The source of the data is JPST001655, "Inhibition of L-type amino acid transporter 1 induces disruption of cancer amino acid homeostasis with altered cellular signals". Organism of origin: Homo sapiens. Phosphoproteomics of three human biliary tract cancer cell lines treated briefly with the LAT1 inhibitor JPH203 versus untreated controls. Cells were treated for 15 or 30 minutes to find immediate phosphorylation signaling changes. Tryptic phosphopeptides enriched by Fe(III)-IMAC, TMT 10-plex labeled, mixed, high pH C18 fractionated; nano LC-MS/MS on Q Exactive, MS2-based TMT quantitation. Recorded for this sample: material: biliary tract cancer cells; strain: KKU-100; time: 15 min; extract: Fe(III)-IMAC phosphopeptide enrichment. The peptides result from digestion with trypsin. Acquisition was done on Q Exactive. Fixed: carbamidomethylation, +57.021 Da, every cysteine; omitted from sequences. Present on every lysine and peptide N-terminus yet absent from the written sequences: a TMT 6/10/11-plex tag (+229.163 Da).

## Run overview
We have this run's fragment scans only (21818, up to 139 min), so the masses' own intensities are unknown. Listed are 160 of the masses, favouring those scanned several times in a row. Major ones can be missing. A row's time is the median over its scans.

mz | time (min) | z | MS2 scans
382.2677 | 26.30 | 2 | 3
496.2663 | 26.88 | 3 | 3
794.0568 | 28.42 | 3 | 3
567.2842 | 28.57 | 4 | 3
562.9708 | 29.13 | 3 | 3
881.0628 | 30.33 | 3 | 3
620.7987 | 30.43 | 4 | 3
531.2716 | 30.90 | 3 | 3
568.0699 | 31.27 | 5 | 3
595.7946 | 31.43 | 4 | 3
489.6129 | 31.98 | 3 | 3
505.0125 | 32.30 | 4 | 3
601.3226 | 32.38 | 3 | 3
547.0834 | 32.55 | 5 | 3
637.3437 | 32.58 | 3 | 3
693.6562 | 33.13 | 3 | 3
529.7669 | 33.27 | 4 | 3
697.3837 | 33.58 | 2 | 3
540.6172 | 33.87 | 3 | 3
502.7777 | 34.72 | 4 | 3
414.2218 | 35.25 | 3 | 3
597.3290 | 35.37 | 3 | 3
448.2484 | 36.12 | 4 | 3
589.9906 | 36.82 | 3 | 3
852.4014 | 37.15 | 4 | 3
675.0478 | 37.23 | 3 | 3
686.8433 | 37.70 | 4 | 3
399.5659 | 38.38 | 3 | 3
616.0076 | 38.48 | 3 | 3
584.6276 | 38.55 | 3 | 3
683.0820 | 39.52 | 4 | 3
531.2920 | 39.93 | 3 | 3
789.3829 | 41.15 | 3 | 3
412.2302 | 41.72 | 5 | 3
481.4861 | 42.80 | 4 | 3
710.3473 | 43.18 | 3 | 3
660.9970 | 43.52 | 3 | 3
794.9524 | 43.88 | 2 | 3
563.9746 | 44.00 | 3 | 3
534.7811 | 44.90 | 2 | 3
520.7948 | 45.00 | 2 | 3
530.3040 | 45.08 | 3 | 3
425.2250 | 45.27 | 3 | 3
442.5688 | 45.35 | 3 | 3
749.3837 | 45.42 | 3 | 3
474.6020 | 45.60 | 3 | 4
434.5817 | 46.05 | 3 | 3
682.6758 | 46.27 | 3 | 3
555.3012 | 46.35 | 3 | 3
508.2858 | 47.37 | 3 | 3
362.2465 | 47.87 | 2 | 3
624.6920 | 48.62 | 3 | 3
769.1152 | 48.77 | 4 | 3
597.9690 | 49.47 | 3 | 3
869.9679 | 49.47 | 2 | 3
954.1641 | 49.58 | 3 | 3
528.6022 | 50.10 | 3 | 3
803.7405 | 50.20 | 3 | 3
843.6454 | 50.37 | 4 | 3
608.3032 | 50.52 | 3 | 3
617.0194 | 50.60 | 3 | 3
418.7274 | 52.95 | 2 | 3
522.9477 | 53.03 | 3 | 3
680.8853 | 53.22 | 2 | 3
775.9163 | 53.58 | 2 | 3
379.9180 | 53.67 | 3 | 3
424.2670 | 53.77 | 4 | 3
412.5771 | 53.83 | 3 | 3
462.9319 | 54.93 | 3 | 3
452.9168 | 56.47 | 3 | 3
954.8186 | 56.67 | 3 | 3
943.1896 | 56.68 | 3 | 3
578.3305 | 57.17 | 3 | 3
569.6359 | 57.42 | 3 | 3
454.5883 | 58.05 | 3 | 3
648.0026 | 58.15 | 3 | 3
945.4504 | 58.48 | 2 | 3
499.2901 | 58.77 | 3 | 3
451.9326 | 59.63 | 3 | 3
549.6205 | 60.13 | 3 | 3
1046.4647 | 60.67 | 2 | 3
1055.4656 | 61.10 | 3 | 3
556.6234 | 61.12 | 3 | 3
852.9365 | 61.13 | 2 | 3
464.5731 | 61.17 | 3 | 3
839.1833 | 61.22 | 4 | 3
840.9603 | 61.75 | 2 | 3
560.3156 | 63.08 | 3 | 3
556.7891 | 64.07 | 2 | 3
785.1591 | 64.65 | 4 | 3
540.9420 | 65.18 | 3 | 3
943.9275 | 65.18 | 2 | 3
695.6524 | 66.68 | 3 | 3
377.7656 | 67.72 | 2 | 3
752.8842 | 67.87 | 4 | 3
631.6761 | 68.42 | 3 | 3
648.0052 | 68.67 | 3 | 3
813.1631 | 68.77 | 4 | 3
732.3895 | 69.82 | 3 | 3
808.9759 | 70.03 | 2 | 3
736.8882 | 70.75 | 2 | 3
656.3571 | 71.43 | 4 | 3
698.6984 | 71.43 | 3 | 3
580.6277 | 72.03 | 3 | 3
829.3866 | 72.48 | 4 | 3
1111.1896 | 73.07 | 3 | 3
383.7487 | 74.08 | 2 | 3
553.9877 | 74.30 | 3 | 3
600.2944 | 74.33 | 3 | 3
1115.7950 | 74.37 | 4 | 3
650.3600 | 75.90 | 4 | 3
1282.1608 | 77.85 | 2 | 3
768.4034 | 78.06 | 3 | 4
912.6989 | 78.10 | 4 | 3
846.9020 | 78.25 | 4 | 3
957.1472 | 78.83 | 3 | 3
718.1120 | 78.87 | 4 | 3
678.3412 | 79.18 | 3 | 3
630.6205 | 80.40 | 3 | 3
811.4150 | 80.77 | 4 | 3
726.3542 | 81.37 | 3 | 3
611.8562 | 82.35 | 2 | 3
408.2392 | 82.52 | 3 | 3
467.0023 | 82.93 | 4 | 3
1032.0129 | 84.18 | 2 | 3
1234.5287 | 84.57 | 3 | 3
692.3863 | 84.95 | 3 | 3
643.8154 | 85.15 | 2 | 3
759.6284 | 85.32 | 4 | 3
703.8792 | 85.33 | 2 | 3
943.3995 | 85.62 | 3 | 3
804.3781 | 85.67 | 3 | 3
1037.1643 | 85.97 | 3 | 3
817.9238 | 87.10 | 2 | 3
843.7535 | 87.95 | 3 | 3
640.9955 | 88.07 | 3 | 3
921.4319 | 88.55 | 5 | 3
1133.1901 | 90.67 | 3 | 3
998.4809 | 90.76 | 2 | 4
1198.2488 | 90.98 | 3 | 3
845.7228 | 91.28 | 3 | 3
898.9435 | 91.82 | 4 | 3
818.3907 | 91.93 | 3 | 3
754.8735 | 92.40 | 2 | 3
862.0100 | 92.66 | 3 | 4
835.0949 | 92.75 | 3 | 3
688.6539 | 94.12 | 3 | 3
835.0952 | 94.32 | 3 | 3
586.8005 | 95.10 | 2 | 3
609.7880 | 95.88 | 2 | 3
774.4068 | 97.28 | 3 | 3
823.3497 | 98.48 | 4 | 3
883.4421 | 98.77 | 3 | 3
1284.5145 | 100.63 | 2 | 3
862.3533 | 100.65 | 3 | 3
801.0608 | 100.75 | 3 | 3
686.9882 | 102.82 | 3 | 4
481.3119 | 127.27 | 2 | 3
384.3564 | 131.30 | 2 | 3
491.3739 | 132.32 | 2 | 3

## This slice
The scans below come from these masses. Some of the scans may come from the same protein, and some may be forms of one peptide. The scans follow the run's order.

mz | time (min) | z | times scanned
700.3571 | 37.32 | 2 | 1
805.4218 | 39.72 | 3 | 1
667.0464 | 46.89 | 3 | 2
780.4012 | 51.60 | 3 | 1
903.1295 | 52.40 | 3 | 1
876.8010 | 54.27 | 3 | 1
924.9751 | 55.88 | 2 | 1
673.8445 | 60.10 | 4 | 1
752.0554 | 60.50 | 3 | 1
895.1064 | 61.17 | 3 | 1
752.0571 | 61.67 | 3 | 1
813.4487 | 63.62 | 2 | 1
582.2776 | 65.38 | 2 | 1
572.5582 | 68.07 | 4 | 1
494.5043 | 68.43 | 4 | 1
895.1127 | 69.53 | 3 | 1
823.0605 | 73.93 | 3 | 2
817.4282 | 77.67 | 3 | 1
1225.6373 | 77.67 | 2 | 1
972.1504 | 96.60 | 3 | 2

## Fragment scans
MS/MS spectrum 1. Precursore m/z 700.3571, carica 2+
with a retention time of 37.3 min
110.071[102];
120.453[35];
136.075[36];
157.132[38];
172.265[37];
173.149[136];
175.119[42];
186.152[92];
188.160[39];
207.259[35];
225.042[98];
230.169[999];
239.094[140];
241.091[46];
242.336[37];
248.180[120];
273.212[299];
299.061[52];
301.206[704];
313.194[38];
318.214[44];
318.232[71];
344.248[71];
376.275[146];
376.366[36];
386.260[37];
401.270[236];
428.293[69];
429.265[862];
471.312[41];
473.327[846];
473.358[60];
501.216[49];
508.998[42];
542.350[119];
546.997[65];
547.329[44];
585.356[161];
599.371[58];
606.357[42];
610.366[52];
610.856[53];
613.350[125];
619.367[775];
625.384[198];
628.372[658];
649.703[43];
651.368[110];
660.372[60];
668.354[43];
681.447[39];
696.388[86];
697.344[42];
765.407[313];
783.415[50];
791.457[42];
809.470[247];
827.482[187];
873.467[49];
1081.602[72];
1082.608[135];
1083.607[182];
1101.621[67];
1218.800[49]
Marked peaks:
230.169  whole tag
273.212  a1
301.206  b1
376.275  y1
401.270  a2
429.265  b2
473.327  y2
542.350  y3-H3PO4
585.356  a4
613.350  b4
651.368  p-H3PO4^2+
668.354  p-CH4SO^2+
696.388  b5-CH4SO
873.467  y6-H3PO4
ID: AQPSM[Oxidation]S[Phospho]PK (prob. 99%)
From: Cytoplasmic 60S subunit biogenesis factor ZNF622 (ZNF622, Q969S3)

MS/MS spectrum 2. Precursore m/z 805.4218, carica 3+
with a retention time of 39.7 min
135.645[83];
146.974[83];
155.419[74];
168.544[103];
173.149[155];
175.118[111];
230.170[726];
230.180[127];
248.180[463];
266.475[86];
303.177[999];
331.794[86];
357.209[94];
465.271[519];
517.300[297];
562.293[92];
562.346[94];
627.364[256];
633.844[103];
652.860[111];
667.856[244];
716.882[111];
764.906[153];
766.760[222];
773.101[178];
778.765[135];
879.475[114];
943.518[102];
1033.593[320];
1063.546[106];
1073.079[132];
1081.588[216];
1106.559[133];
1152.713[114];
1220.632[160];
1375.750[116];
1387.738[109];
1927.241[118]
Marked peaks:
175.118  y1
230.170  whole tag
303.177  y2
465.271  y6^2+
517.300  b5^2+
627.364  int. PGKD
652.860  b8^2+
1033.593  b5
1387.738  b9-H3PO4
ID: TKETDSPST[Phospho]PGKDQR (prob. 80%) or TKETDS[Phospho]PSTPGKDQR (prob. 5%) or other (prob. 15%)
The site of the modification is ambiguous.
From: Retinoic acid-induced protein 1 (RAI1, Q7Z5J4)

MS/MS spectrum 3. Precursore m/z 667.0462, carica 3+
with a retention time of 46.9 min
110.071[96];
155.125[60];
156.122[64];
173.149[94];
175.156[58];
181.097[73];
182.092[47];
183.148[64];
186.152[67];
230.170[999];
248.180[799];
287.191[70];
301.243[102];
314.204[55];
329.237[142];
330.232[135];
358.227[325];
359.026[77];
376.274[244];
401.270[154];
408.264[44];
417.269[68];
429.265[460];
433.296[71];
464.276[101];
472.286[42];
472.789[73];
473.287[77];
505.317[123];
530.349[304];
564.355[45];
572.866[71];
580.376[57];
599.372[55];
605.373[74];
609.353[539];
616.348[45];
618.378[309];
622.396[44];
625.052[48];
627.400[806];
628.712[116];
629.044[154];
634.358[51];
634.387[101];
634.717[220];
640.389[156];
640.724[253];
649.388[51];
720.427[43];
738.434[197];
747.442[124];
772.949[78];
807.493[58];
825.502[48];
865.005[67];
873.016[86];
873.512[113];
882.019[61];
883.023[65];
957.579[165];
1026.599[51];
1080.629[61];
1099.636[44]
Marked peaks:
110.071  imm H
230.170  whole tag
301.243  a1
329.237  b1
376.274  y1
472.789  b6-H3PO4^2+
473.287  b6-H3PO4^2+ isotope
505.317  y2
605.373  b3-NH3
616.348  y3-H2O
622.396  b3
634.358  y3
634.387  p-H3PO4^3+
634.717  p-H3PO4^3+ isotope
747.442  y4
957.579  y6
1026.599  y7-H3PO4
ID: VHRPRS[Phospho]PILEEK (prob. 99%)
From: Nucleosome-remodeling factor subunit BPTF (BPTF, Q12830)

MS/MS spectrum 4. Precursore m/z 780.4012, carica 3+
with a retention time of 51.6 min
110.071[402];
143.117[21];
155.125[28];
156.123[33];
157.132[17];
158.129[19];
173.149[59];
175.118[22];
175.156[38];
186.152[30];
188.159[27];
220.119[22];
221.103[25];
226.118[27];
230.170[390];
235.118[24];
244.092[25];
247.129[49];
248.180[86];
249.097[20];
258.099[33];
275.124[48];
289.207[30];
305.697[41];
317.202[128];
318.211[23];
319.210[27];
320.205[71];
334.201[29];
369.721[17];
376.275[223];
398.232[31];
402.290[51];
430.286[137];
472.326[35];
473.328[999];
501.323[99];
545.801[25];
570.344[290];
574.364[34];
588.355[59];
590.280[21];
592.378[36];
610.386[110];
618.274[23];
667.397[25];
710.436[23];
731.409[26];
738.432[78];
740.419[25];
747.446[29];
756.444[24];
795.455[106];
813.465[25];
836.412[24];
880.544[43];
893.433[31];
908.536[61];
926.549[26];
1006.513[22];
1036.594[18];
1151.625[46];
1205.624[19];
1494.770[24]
Marked peaks:
110.071  imm H
226.118  int. PAG
230.170  whole tag
235.118  int. HP
244.092  int. QD
247.129  int. HH-CO
275.124  int. HH
289.207  a1
305.697  y3^2+
317.202  b1
376.275  y1
402.290  a2
430.286  b2
473.328  y2
501.323  b3
545.801  y8^2+
570.344  b4-H3PO4
592.378  y3-H2O
610.386  y3
667.397  b5-H3PO4
738.432  b6-H3PO4
747.446  y4
795.455  b7-H3PO4
836.412  b6
893.433  b7
908.536  b8-H3PO4
1006.513  b8
1036.594  b9-H3PO4
1151.625  b10-H3PO4
1205.624  y9
1494.770  b14-H3PO4
ID: SLAS[Phospho]PAGLQDGSAQHHPK (prob. 99%)
From: BLOC-3 complex member HPS4 (HPS4, Q9NQG7)

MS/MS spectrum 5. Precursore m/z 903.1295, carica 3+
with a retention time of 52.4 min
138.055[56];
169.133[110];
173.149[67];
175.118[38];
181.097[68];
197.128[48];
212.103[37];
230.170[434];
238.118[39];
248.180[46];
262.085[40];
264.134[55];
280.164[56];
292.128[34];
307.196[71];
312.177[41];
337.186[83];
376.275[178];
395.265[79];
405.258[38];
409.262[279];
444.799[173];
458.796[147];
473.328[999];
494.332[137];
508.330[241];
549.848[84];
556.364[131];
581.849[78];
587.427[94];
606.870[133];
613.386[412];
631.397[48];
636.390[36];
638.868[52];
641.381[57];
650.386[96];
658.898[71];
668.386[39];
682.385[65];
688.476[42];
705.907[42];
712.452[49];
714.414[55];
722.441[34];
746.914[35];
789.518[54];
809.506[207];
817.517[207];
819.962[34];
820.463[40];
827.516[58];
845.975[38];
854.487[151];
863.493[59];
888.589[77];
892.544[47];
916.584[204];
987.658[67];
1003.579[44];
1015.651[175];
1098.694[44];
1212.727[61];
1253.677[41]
Marked peaks:
169.133  int. PV-CO
197.128  int. PV
230.170  whole tag
262.085  int. M[Oxidation]N
307.196  y4-H3PO4^2+
376.275  y1
405.258  y6-H3PO4^2+
409.262  b3^2+
458.796  b4^2+
473.328  y2
508.330  b5^2+
556.364  y3-H3PO4
581.849  b6^2+
587.427  b1
613.386  y4-H3PO4
638.868  b7^2+
682.385  b8^2+
688.476  b2
712.452  y5-H3PO4
789.518  a3
809.506  y6-H3PO4
817.517  b3
888.589  a4
916.584  b4
987.658  a5
1015.651  b5
1098.694  b6-CH4SO
1212.727  b7-CH4SO
ID: KTEVVM[Oxidation]NSQQT[Phospho]PVGT[Phospho]PK (prob. 98%)
From: Paralemmin-1 (PALM, O75781)

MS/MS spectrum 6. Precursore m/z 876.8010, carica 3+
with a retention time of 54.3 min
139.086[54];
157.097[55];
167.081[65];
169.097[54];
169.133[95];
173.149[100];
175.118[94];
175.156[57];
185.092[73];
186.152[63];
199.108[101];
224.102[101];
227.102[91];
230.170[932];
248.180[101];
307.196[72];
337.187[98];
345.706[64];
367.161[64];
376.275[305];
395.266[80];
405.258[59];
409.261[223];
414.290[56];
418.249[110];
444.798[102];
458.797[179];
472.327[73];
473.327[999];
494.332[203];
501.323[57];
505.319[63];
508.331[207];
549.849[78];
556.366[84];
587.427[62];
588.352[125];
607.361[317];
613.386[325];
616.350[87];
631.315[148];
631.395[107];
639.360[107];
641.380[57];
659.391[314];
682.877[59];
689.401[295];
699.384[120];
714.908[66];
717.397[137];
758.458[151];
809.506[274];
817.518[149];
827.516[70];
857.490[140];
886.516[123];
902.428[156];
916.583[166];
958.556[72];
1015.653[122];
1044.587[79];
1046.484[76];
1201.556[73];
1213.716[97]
Relative to scan 5, this peptide measures about 78.99 Da lighter. The peaks in common include that scan's b3, b3^2+, b4, b4^2+, b5, b5^2+, y1 and y2.
Marked peaks:
230.170  whole tag
307.196  y4-H2O^2+
376.275  y1
405.258  y6-H2O^2+
409.261  b3^2+
458.797  b4^2+
473.327  y2
508.331  b5^2+
556.366  y3-H2O
587.427  b1
613.386  y4-H2O
631.395  y4
639.360  b7^2+
682.877  b8^2+
809.506  y6-H2O
817.518  b3
827.516  y6
916.583  b4
1015.653  b5
1213.716  b7-CH4SO
ID: KTEVVM[Oxidation]N[Deamidated]SQQT[Phospho]PVGTPK (prob. 80%) or other (prob. 20%)
From: Paralemmin-1 (PALM, O75781), if the peptide is right

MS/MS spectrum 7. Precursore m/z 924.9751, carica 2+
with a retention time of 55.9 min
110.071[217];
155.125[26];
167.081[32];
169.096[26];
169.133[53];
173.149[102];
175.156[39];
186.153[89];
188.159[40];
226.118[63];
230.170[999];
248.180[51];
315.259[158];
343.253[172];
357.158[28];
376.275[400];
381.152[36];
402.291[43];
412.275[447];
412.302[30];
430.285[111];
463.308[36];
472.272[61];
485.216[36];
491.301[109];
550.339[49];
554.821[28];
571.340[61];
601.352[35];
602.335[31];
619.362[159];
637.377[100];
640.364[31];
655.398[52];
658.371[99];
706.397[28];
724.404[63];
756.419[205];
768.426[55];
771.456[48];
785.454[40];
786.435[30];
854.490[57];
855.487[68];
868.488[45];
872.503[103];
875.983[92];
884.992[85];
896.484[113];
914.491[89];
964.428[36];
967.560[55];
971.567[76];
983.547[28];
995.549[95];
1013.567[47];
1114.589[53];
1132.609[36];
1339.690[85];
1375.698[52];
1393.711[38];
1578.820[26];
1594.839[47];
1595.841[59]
Marked peaks:
110.071  imm H
226.118  int. PQ
230.170  whole tag
315.259  a1
343.253  b1
357.158  int. PQM
376.275  y1
381.152  int. HQD
412.275  b2-H3PO4
485.216  int. PQMQ
491.301  y2
601.352  y3-H2O
602.335  y3-NH3
619.362  y3
756.419  y4
768.426  b5-H3PO4
855.487  y5
875.983  p-H3PO4^2+
896.484  b6-H3PO4
983.547  y6
995.549  b7-H3PO4
1114.589  y7
1132.609  b8-H3PO4
1339.690  y9
1375.698  b10-H3PO4
ID: LS[Phospho]PQMQVHQDK (prob. 99%)
From: Nucleosome-remodeling factor subunit BPTF (BPTF, Q12830)

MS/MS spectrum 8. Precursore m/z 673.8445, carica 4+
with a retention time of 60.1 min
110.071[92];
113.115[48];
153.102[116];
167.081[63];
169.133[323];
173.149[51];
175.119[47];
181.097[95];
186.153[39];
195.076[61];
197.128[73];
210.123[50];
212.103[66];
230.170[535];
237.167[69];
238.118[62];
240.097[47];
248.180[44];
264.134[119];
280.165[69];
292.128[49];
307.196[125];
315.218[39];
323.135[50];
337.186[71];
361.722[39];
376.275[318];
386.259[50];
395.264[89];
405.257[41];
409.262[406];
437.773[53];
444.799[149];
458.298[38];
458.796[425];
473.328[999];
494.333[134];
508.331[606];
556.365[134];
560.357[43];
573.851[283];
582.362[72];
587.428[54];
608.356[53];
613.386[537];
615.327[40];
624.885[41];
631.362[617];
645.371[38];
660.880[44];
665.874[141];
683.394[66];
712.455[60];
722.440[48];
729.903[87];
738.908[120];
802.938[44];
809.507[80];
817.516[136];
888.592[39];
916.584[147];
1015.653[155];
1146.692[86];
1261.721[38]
Against scan 5, this peptide measures about 15.02 Da lighter. Recurring here: that scan's b3, b3^2+, b4, b4^2+, b5, b5^2+, y1 and y2. Moved by the same mass, divided by the ion's charge: that scan's b7^2+ to 631.362.
Marked peaks:
169.133  int. PV-CO
197.128  int. PV
230.170  whole tag
237.167  y2^2+
307.196  y4-H3PO4^2+
376.275  y1
405.257  y6-H3PO4^2+
409.262  b3^2+
458.796  b4^2+
473.328  y2
508.331  b5^2+
556.365  y3-H3PO4
573.851  b6^2+
587.428  b1
613.386  y4-H3PO4
631.362  b7^2+
665.874  b8-H3PO4^2+
712.455  y5-H3PO4
729.903  b9-H3PO4^2+
809.507  y6-H3PO4
817.516  b3
888.592  a4
916.584  b4
1015.653  b5
1146.692  b6
1261.721  b7
ID: KTEVVMN[Deamidated]S[Phospho]QQTPVGT[Phospho]PK (prob. 90%)
From: Paralemmin-1 (PALM, O75781)

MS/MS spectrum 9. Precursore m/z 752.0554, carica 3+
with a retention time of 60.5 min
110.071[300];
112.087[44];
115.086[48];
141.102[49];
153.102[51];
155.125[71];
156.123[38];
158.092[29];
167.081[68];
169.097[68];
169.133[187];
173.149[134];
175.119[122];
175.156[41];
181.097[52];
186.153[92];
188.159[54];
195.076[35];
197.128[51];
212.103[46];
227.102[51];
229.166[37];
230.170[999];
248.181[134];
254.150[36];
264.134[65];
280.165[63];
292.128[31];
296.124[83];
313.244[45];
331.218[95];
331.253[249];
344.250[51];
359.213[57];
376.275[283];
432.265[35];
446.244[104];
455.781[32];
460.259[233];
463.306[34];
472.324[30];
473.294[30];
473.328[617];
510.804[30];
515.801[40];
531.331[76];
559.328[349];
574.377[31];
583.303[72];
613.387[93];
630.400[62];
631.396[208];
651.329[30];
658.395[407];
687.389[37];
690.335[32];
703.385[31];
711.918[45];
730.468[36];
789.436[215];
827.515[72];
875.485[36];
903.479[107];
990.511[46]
Marked peaks:
169.133  int. PV-CO
197.128  int. PV
230.170  whole tag
254.150  int. PVG
331.218  b1
376.275  y1
432.265  a2
455.781  y7-H3PO4^2+
460.259  b2
473.328  y2
531.331  a3
559.328  b3
574.377  y3
613.387  y4-H2O
630.400  a4
631.396  y4
658.395  b4
730.468  y5
789.436  b5
827.515  y6
875.485  a6
903.479  b6
990.511  b7
ID: TEVVMNSQQT[Phospho]PVGTPK (prob. 99%)
From: Paralemmin-1 (PALM, O75781)

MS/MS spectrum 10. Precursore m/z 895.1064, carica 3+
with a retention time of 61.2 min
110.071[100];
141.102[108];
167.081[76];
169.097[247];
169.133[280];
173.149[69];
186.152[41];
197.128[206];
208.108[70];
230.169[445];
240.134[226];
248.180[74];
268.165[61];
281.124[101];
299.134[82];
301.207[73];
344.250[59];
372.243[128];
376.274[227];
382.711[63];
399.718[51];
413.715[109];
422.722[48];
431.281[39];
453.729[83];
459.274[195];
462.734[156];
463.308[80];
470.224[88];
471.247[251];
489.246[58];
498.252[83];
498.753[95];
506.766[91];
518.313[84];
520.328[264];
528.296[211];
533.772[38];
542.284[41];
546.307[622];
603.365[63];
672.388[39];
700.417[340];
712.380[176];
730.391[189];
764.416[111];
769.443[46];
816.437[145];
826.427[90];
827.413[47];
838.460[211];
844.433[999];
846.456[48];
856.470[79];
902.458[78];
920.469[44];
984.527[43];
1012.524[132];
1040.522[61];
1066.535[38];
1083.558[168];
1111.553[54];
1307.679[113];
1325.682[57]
Marked peaks:
141.102  int. PA-CO
169.097  int. PA
169.133  int. PV-CO
197.128  int. PV
230.169  whole tag
240.134  int. PAA
268.165  int. PVA
281.124  int. PSN-H2O
299.134  int. PSN
301.207  b1
344.250  a2
372.243  b2
376.274  y1
382.711  y5^2+
431.281  a3
459.274  b3
463.308  y2
470.224  int. PVASD
518.313  a4
520.328  y3
528.296  b4-H2O
546.307  b4
603.365  y4-CH4SO
700.417  y5-CH4SO
712.380  b6-H2O
730.391  b6
764.416  y5
816.437  a7
826.427  b7-H2O
827.413  b7-NH3
844.433  b7
920.469  y7-H3PO4
984.527  a9
1012.524  b9
1066.535  b10-NH3
1083.558  b10
ID: AASSPSNPAALPVASDSS[Phospho]PM[Oxidation]GSK (prob. 70%) or AASSPSNPAALPVASDS[Phospho]SPM[Oxidation]GSK (prob. 20%)
The site of the modification is ambiguous.
From: Retinoic acid-induced protein 1 (RAI1, Q7Z5J4)

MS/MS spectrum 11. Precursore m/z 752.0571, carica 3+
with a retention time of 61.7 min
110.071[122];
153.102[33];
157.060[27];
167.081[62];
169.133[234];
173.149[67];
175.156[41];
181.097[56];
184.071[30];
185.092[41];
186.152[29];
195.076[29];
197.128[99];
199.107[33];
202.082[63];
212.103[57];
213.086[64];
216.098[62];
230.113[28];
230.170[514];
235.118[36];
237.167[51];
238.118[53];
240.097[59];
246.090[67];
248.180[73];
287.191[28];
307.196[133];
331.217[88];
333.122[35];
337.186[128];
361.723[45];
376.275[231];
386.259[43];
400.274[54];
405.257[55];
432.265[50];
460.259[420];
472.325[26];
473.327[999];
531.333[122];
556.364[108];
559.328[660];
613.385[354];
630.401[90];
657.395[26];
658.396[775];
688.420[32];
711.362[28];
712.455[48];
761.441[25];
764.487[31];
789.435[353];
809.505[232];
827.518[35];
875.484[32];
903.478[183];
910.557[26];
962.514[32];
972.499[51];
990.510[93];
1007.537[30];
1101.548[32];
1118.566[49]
Same precursor as scan 9. A modification may sit on another residue here, which would move the fragments between the two sites. The peaks in common include scan 9's b2, b3, b4, b5, b6, b7, y1 and y2.
Marked peaks:
169.133  int. PV-CO
181.097  int. TP-H2O
184.071  int. NS-H2O
197.128  int. PV
199.107  int. TP
202.082  int. NS
212.103  int. QT-H2O
216.098  int. SQ
230.113  int. QT
230.170  whole tag
237.167  y2^2+
246.090  int. MN
307.196  y4-H3PO4^2+
331.217  b1
333.122  int. MNS
376.275  y1
405.257  y6-H3PO4^2+
432.265  a2
460.259  b2
473.327  y2
531.333  a3
556.364  y3-H3PO4
559.328  b3
613.385  y4-H3PO4
630.401  a4
658.396  b4
711.362  y4
712.455  y5-H3PO4
761.441  a5
789.435  b5
809.505  y6-H3PO4
875.484  a6
903.478  b6
910.557  y7-H3PO4
962.514  a7
972.499  b7-H2O
990.510  b7
1101.548  b8-NH3
1118.566  b8
ID: TEVVMNSQQTPVGT[Phospho]PK (prob. 99%)
From: Paralemmin-1 (PALM, O75781)

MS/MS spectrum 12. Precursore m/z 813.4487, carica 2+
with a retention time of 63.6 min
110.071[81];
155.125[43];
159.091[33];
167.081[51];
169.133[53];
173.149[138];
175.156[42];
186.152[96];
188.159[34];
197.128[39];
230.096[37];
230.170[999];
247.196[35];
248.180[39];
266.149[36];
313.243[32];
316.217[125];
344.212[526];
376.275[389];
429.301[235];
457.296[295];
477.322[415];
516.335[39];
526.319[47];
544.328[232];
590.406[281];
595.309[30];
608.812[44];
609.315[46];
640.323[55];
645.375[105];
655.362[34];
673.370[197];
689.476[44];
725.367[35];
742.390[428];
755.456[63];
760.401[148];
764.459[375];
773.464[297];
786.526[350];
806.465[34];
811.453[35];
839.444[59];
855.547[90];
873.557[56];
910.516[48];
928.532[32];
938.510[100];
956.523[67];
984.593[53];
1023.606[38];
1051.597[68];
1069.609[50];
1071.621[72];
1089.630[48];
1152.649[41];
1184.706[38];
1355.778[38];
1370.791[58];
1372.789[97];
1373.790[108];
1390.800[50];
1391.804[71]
Marked peaks:
169.133  int. PV-CO
197.128  int. PV
230.170  whole tag
316.217  a1
344.212  b1
376.275  y1
429.301  a2
457.296  b2
477.322  y2
516.335  a3
526.319  b3-H2O
544.328  b3
590.406  y3
645.375  a4
655.362  b4-H2O
673.370  b4
689.476  y4
742.390  b5-H3PO4
764.459  p-H3PO4^2+
786.526  y5
839.444  b6-H3PO4
855.547  y6-H3PO4
938.510  b7-H3PO4
984.593  y7-H3PO4
1051.597  b8-H3PO4
1071.621  y8-H3PO4
1152.649  b9-H3PO4
1184.706  y9-H3PO4
ID: NLSES[Phospho]PVITK (prob. 99%)
From: Nucleosome-remodeling factor subunit BPTF (BPTF, Q12830)

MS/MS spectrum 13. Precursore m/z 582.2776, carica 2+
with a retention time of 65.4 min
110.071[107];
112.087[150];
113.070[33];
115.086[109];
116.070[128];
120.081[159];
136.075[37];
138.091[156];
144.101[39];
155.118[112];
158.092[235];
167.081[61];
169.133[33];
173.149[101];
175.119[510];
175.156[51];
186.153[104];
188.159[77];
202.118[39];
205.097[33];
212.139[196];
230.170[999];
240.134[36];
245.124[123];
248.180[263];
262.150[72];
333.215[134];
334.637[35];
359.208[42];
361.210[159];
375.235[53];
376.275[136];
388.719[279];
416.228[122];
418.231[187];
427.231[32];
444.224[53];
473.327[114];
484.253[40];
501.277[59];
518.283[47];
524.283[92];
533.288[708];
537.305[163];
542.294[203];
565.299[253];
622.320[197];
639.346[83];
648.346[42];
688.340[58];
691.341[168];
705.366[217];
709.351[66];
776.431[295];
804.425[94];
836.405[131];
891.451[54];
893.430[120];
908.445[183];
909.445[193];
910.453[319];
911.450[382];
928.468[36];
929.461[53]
Marked peaks:
112.087  imm R-NH3
120.081  imm F
158.092  y1-NH3
175.119  y1
230.170  whole tag
245.124  y2-NH3
262.150  y2
333.215  a1
361.210  b1
375.235  y3
418.231  b2
501.277  y5-H3PO4
533.288  p-H3PO4^2+
537.305  a3
565.299  b3
622.320  b4
648.346  y6-H3PO4
691.341  b5-H3PO4
705.366  y7-H3PO4
804.425  b6-H3PO4
891.451  b7-H3PO4
ID: MGFGS[Phospho]ISR (prob. 98%)
From: Kazrin (KAZN, Q674X7)

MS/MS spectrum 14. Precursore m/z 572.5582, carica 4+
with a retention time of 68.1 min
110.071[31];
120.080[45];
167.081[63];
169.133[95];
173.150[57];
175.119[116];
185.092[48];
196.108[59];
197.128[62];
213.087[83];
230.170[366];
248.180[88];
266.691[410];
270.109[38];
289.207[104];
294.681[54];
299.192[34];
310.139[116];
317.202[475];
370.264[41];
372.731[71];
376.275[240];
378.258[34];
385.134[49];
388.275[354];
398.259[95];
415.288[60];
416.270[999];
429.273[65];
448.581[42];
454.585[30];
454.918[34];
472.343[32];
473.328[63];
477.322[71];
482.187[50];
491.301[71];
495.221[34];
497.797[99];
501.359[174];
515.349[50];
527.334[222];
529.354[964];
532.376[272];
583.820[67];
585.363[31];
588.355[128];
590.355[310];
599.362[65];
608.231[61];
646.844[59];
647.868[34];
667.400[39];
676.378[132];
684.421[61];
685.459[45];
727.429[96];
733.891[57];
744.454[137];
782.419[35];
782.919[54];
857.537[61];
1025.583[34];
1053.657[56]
Marked peaks:
169.133  int. PV-CO
175.119  y1
185.092  int. PD-CO
197.128  int. PV
213.087  int. PD
230.170  whole tag
266.691  y2^2+
270.109  int. PDG
289.207  a1
310.139  int. PPD
317.202  b1
372.731  y4^2+
385.134  int. PDGN[Deamidated]
388.275  a2
398.259  b2-H2O
416.270  b2
429.273  y5^2+
482.187  int. PPDGN[Deamidated]
501.359  a3
515.349  y2-NH3
527.334  y7^2+
529.354  b3
532.376  y2
590.355  y9-H3PO4^2+
647.868  y10-H3PO4^2+
676.378  y11-H3PO4^2+
727.429  y4-NH3
733.891  y12-H3PO4^2+
744.454  y4
782.419  y13-H3PO4^2+
782.919  y13-H3PO4^2+ isotope
857.537  y5
1053.657  y7
ID: SVLPPDGN[Deamidated]GS[Phospho]PVLPDKR (prob. 90%)
From: ADP-ribosylation factor-like protein 6-interacting protein 6 (ARL6IP6, Q8N6S5)

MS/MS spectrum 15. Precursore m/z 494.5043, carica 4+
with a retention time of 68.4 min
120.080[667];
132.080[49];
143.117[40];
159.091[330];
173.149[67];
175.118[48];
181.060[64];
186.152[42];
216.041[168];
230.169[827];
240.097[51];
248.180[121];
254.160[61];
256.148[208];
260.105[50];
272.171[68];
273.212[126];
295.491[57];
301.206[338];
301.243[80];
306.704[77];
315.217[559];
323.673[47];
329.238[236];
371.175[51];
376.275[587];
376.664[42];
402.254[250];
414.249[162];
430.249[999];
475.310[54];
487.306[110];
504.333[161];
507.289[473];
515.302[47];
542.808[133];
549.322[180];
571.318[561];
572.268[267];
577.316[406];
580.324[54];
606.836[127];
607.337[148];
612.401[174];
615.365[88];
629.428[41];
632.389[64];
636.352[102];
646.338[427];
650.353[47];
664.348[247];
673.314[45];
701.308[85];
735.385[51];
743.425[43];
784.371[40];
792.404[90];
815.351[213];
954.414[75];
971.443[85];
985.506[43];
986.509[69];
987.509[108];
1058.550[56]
Marked peaks:
120.080  imm F
159.091  imm W
230.169  whole tag
254.160  int. PR
273.212  a1
301.206  b1
306.704  y3-NH3^2+
315.217  y3^2+
376.275  y1
402.254  a2
414.249  y5-H3PO4^2+
430.249  b2
507.289  y6-H3PO4^2+
542.808  y7-H3PO4^2+
549.322  a3
571.318  y8-H3PO4^2+
577.316  b3
606.836  y9-H3PO4^2+
607.337  y9-H3PO4^2+ isotope
612.401  y3-NH3
629.428  y3
636.352  a4
646.338  b4-H2O
650.353  y10-H3PO4^2+
664.348  b4
735.385  b5
792.404  b6
ID: AEFSAGAWS[Phospho]EPRK selected as M+1 (prob. 98%)
From: ADP-ribosylation factor-like protein 6-interacting protein 6 (ARL6IP6, Q8N6S5)

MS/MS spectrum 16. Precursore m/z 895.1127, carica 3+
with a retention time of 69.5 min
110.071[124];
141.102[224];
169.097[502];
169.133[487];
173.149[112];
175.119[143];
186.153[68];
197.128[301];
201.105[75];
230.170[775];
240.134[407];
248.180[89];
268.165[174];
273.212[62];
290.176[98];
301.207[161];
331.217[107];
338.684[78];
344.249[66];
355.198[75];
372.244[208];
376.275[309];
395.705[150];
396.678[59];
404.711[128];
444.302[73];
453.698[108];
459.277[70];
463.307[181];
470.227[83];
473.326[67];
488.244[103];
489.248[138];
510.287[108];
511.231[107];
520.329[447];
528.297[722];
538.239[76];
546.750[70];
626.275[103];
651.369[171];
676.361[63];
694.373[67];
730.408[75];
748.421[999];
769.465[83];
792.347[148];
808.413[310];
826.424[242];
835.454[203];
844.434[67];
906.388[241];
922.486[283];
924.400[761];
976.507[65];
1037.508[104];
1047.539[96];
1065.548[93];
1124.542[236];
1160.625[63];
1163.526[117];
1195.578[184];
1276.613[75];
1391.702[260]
Marked peaks:
141.102  int. PA-CO
169.097  int. PA
230.170  whole tag
240.134  int. PAA
273.212  a1
301.207  b1
344.249  a2
372.244  b2
376.275  y1
459.277  b3
463.307  y2
520.329  y3
528.297  b4-H3PO4
626.275  b4
651.369  y4
730.408  y5-H2O
748.421  y5
792.347  b6-H2O
826.424  b7-H3PO4
835.454  y6
906.388  b7-H2O
922.486  y7
924.400  b7
1037.508  y8
1065.548  b10-H3PO4
1124.542  y9
1163.526  b10
1195.578  y10
1276.613  b11
ID: AASS[Phospho]PSNPAALP[Oxidation]VASDSSPMGSK (prob. 90%)
From: Retinoic acid-induced protein 1 (RAI1, Q7Z5J4)

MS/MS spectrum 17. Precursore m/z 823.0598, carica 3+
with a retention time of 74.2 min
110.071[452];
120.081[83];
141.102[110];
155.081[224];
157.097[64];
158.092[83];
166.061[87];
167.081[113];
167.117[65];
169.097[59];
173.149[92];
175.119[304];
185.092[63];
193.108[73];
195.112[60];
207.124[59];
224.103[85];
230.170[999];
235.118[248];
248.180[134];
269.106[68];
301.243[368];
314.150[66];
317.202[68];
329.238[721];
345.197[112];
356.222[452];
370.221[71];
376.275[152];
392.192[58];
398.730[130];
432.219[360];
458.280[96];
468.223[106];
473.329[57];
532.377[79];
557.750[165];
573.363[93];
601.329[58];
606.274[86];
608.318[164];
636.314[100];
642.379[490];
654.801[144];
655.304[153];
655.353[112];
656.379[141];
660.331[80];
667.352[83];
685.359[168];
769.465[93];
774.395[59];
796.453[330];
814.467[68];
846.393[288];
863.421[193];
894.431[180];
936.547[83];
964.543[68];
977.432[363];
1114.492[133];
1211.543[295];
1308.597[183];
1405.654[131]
Marked peaks:
110.071  imm H
120.081  imm F
141.102  int. PA-CO
155.081  int. PG
158.092  y1-NH3
167.117  int. PP-CO
169.097  int. PA
175.119  y1
195.112  int. PP
207.124  int. PH-CO
230.170  whole tag
235.118  int. PH
269.106  int. HM
301.243  a1
329.238  b1
432.219  y3
557.750  y9^2+
573.363  b3
606.274  y10^2+
642.379  b4-H3PO4
654.801  y11^2+
655.304  y11^2+ isotope
660.331  y5
796.453  b6-H3PO4
846.393  y7
894.431  b6
964.543  b8-H3PO4
977.432  y8
1114.492  y9
1211.543  y10
1308.597  y11
1405.654  y12
ID: VPFS[Phospho]PGPAPPPHMGELDQER (prob. 99%)
From: GRB10-interacting GYF protein 2 (GIGYF2, Q6Y7W6)

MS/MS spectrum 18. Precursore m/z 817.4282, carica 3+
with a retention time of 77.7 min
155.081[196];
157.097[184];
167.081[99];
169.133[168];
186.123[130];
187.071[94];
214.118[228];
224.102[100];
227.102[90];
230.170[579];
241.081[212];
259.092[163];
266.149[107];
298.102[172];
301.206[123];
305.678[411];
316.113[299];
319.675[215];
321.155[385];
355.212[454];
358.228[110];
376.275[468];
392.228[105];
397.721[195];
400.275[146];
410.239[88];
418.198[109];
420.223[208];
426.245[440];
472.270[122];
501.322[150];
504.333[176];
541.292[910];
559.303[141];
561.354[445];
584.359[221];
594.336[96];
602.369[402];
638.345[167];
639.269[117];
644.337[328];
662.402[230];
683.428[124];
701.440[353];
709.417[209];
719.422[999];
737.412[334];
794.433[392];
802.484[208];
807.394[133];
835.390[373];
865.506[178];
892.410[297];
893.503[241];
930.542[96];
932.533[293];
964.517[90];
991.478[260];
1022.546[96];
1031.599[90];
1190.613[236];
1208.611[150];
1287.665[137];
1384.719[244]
Marked peaks:
157.097  int. VG
186.123  int. VN-CO
187.071  int. EG
214.118  int. VN
230.170  whole tag
241.081  int. EE-H2O
259.092  int. EE
298.102  int. EEG-H2O
316.113  int. EEG
358.228  b2
376.275  y1
472.270  b4
504.333  y2
541.292  b5-H3PO4
561.354  y3
638.345  b6-H3PO4
639.269  b5
662.402  y4
719.422  y5
737.412  b7-H3PO4
794.433  b8-H3PO4
807.394  a7
835.390  b7
892.410  b8
893.503  b9-H3PO4
932.533  y7
991.478  b9
1022.546  b10-H3PO4
1031.599  y8
1208.611  b12-H3PO4
ID: GAGGS[Phospho]PVGVEEGLVNVGTGQK (prob. 99%)
From: Retinoic acid-induced protein 1 (RAI1, Q7Z5J4)

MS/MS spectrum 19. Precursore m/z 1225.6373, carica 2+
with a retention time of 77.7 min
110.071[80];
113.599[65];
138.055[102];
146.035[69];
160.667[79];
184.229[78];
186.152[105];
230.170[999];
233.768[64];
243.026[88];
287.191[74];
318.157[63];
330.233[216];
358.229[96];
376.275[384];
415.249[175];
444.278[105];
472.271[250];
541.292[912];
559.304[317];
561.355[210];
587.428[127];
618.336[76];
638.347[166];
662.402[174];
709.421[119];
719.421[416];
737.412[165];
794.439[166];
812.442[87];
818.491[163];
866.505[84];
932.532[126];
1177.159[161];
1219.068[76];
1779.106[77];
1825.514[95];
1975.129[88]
Same neutral mass as scan 18, at another charge and at about the same time. Shared peaks include scan 18's b2, b4, y1, y3, y4, y5 and y7.
Marked peaks:
230.170  whole tag
287.191  b1
330.233  a2
358.229  b2
376.275  y1
415.249  b3
444.278  a4
472.271  b4
541.292  b5-H3PO4
561.355  y3
638.347  b6-H3PO4
662.402  y4
719.421  y5
737.412  b7-H3PO4
794.439  b8-H3PO4
818.491  y6
932.532  y7
ID: GAGGS[Phospho]PVGVEEGLVNVGTGQK (prob. 99%)
From: Retinoic acid-induced protein 1 (RAI1, Q7Z5J4)

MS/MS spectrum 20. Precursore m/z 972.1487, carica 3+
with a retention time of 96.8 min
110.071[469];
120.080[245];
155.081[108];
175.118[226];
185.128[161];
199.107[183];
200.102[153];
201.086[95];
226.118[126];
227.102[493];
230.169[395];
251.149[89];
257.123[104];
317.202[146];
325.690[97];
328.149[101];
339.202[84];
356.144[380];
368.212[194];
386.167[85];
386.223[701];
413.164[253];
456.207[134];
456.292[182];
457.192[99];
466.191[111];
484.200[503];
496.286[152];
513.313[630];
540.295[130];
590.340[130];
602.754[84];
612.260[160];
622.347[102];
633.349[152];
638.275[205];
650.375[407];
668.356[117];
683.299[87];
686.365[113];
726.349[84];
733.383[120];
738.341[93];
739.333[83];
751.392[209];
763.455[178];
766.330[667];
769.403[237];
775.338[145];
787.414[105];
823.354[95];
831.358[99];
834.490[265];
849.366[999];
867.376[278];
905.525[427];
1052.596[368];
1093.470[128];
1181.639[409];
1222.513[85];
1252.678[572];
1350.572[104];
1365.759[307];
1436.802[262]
Marked peaks:
110.071  imm H
120.080  imm F
155.081  int. PG
175.118  y1
185.128  int. AL
199.107  int. TP
200.102  int. AQ
201.086  int. AE
226.118  int. GPA
227.102  int. PE
230.169  whole tag
251.149  int. LH
257.123  int. GAQ
317.202  b1
325.690  y6^2+
328.149  int. TPE
339.202  int. GPAL
356.144  int. PEE
386.167  int. EGAQ
386.223  b2-H3PO4
413.164  int. PEEG
456.207  a2
456.292  y4
457.192  int. TPEE
466.191  b2-H2O
484.200  b2
496.286  y5-NH3
513.313  y5
540.295  b4-H3PO4
612.260  int. PEEGAQ
633.349  y6-NH3
638.275  b4
650.375  y6
668.356  b5-H3PO4
738.341  a5
763.455  y7
766.330  b5
769.403  b6-H3PO4
834.490  y8
849.366  b6-H2O
867.376  b6
905.525  y9
1052.596  y10
1093.470  b8
1181.639  y11
1222.513  b9
1252.678  y12
1350.572  b11
1365.759  y13
1436.802  y14
ID: SS[Phospho]PGQTPEEGAQALAEFAALHGPALR (prob. 99%)
From: Tubulin--tyrosine ligase-like protein 12 (TTLL12, Q14166)

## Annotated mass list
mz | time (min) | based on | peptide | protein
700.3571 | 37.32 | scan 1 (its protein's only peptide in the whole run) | AQPSM[Oxidation]S[Phospho]PK | ZNF622 (rests on one peptide)
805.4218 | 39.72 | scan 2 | TKETDSPST[Phospho]PGKDQR (site uncertain) | RAI1
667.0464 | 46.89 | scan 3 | VHRPRS[Phospho]PILEEK | BPTF
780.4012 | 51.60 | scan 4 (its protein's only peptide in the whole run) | SLAS[Phospho]PAGLQDGSAQHHPK | HPS4 (rests on one peptide)
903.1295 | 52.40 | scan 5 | KTEVVM[Oxidation]NSQQT[Phospho]PVGT[Phospho]PK | PALM
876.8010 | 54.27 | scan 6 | KTEVVM[Oxidation]N[Deamidated]SQQT[Phospho]PVGTPK (uncertain) | PALM, if the peptide is right
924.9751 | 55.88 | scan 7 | LS[Phospho]PQMQVHQDK | BPTF
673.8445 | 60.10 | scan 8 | KTEVVMN[Deamidated]S[Phospho]QQTPVGT[Phospho]PK | PALM
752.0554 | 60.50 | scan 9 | TEVVMNSQQT[Phospho]PVGTPK | PALM
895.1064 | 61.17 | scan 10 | AASSPSNPAALPVASDSS[Phospho]PM[Oxidation]GSK (site uncertain) | RAI1
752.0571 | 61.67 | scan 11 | TEVVMNSQQTPVGT[Phospho]PK | PALM
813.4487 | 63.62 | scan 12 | NLSES[Phospho]PVITK | BPTF
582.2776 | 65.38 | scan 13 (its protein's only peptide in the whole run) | MGFGS[Phospho]ISR | KAZN (rests on one peptide)
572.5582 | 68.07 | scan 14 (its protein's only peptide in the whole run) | SVLPPDGN[Deamidated]GS[Phospho]PVLPDKR | ARL6IP6 (rests on one peptide)
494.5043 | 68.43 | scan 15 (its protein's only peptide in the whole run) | AEFSAGAWS[Phospho]EPRK selected as M+1 | ARL6IP6 (rests on one peptide)
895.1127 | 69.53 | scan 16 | AASS[Phospho]PSNPAALP[Oxidation]VASDSSPMGSK | RAI1
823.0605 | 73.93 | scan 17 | VPFS[Phospho]PGPAPPPHMGELDQER | GIGYF2
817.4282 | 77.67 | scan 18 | GAGGS[Phospho]PVGVEEGLVNVGTGQK | RAI1
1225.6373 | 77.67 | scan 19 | GAGGS[Phospho]PVGVEEGLVNVGTGQK | RAI1
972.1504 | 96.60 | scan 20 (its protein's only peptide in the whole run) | SS[Phospho]PGQTPEEGAQALAEFAALHGPALR | TTLL12 (rests on one peptide)

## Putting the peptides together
- Scans 2, 10, 16, 18 and 19: 3 peptides of Retinoic acid-induced protein 1 (RAI1, Q7Z5J4). These scans cover residues 1105-1142 and 1370-1390 of its 1906 residues.
- Scans 3, 7 and 12: 3 peptides of Nucleosome-remodeling factor subunit BPTF (BPTF, Q12830). These scans cover residues 211-222, 1227-1236 and 2369-2379 of its 3046 residues.
- Scans 5, 8, 9 and 11: 2 peptides of Paralemmin-1 (PALM, O75781). These scans cover residues 131-147 of its 387 residues. Scan 6 may belong here too.
- Scans 14 and 15: 2 peptides of ADP-ribosylation factor-like protein 6-interacting protein 6 (ARL6IP6, Q8N6S5). These scans cover residues 57-69 and 71-87 of its 226 residues.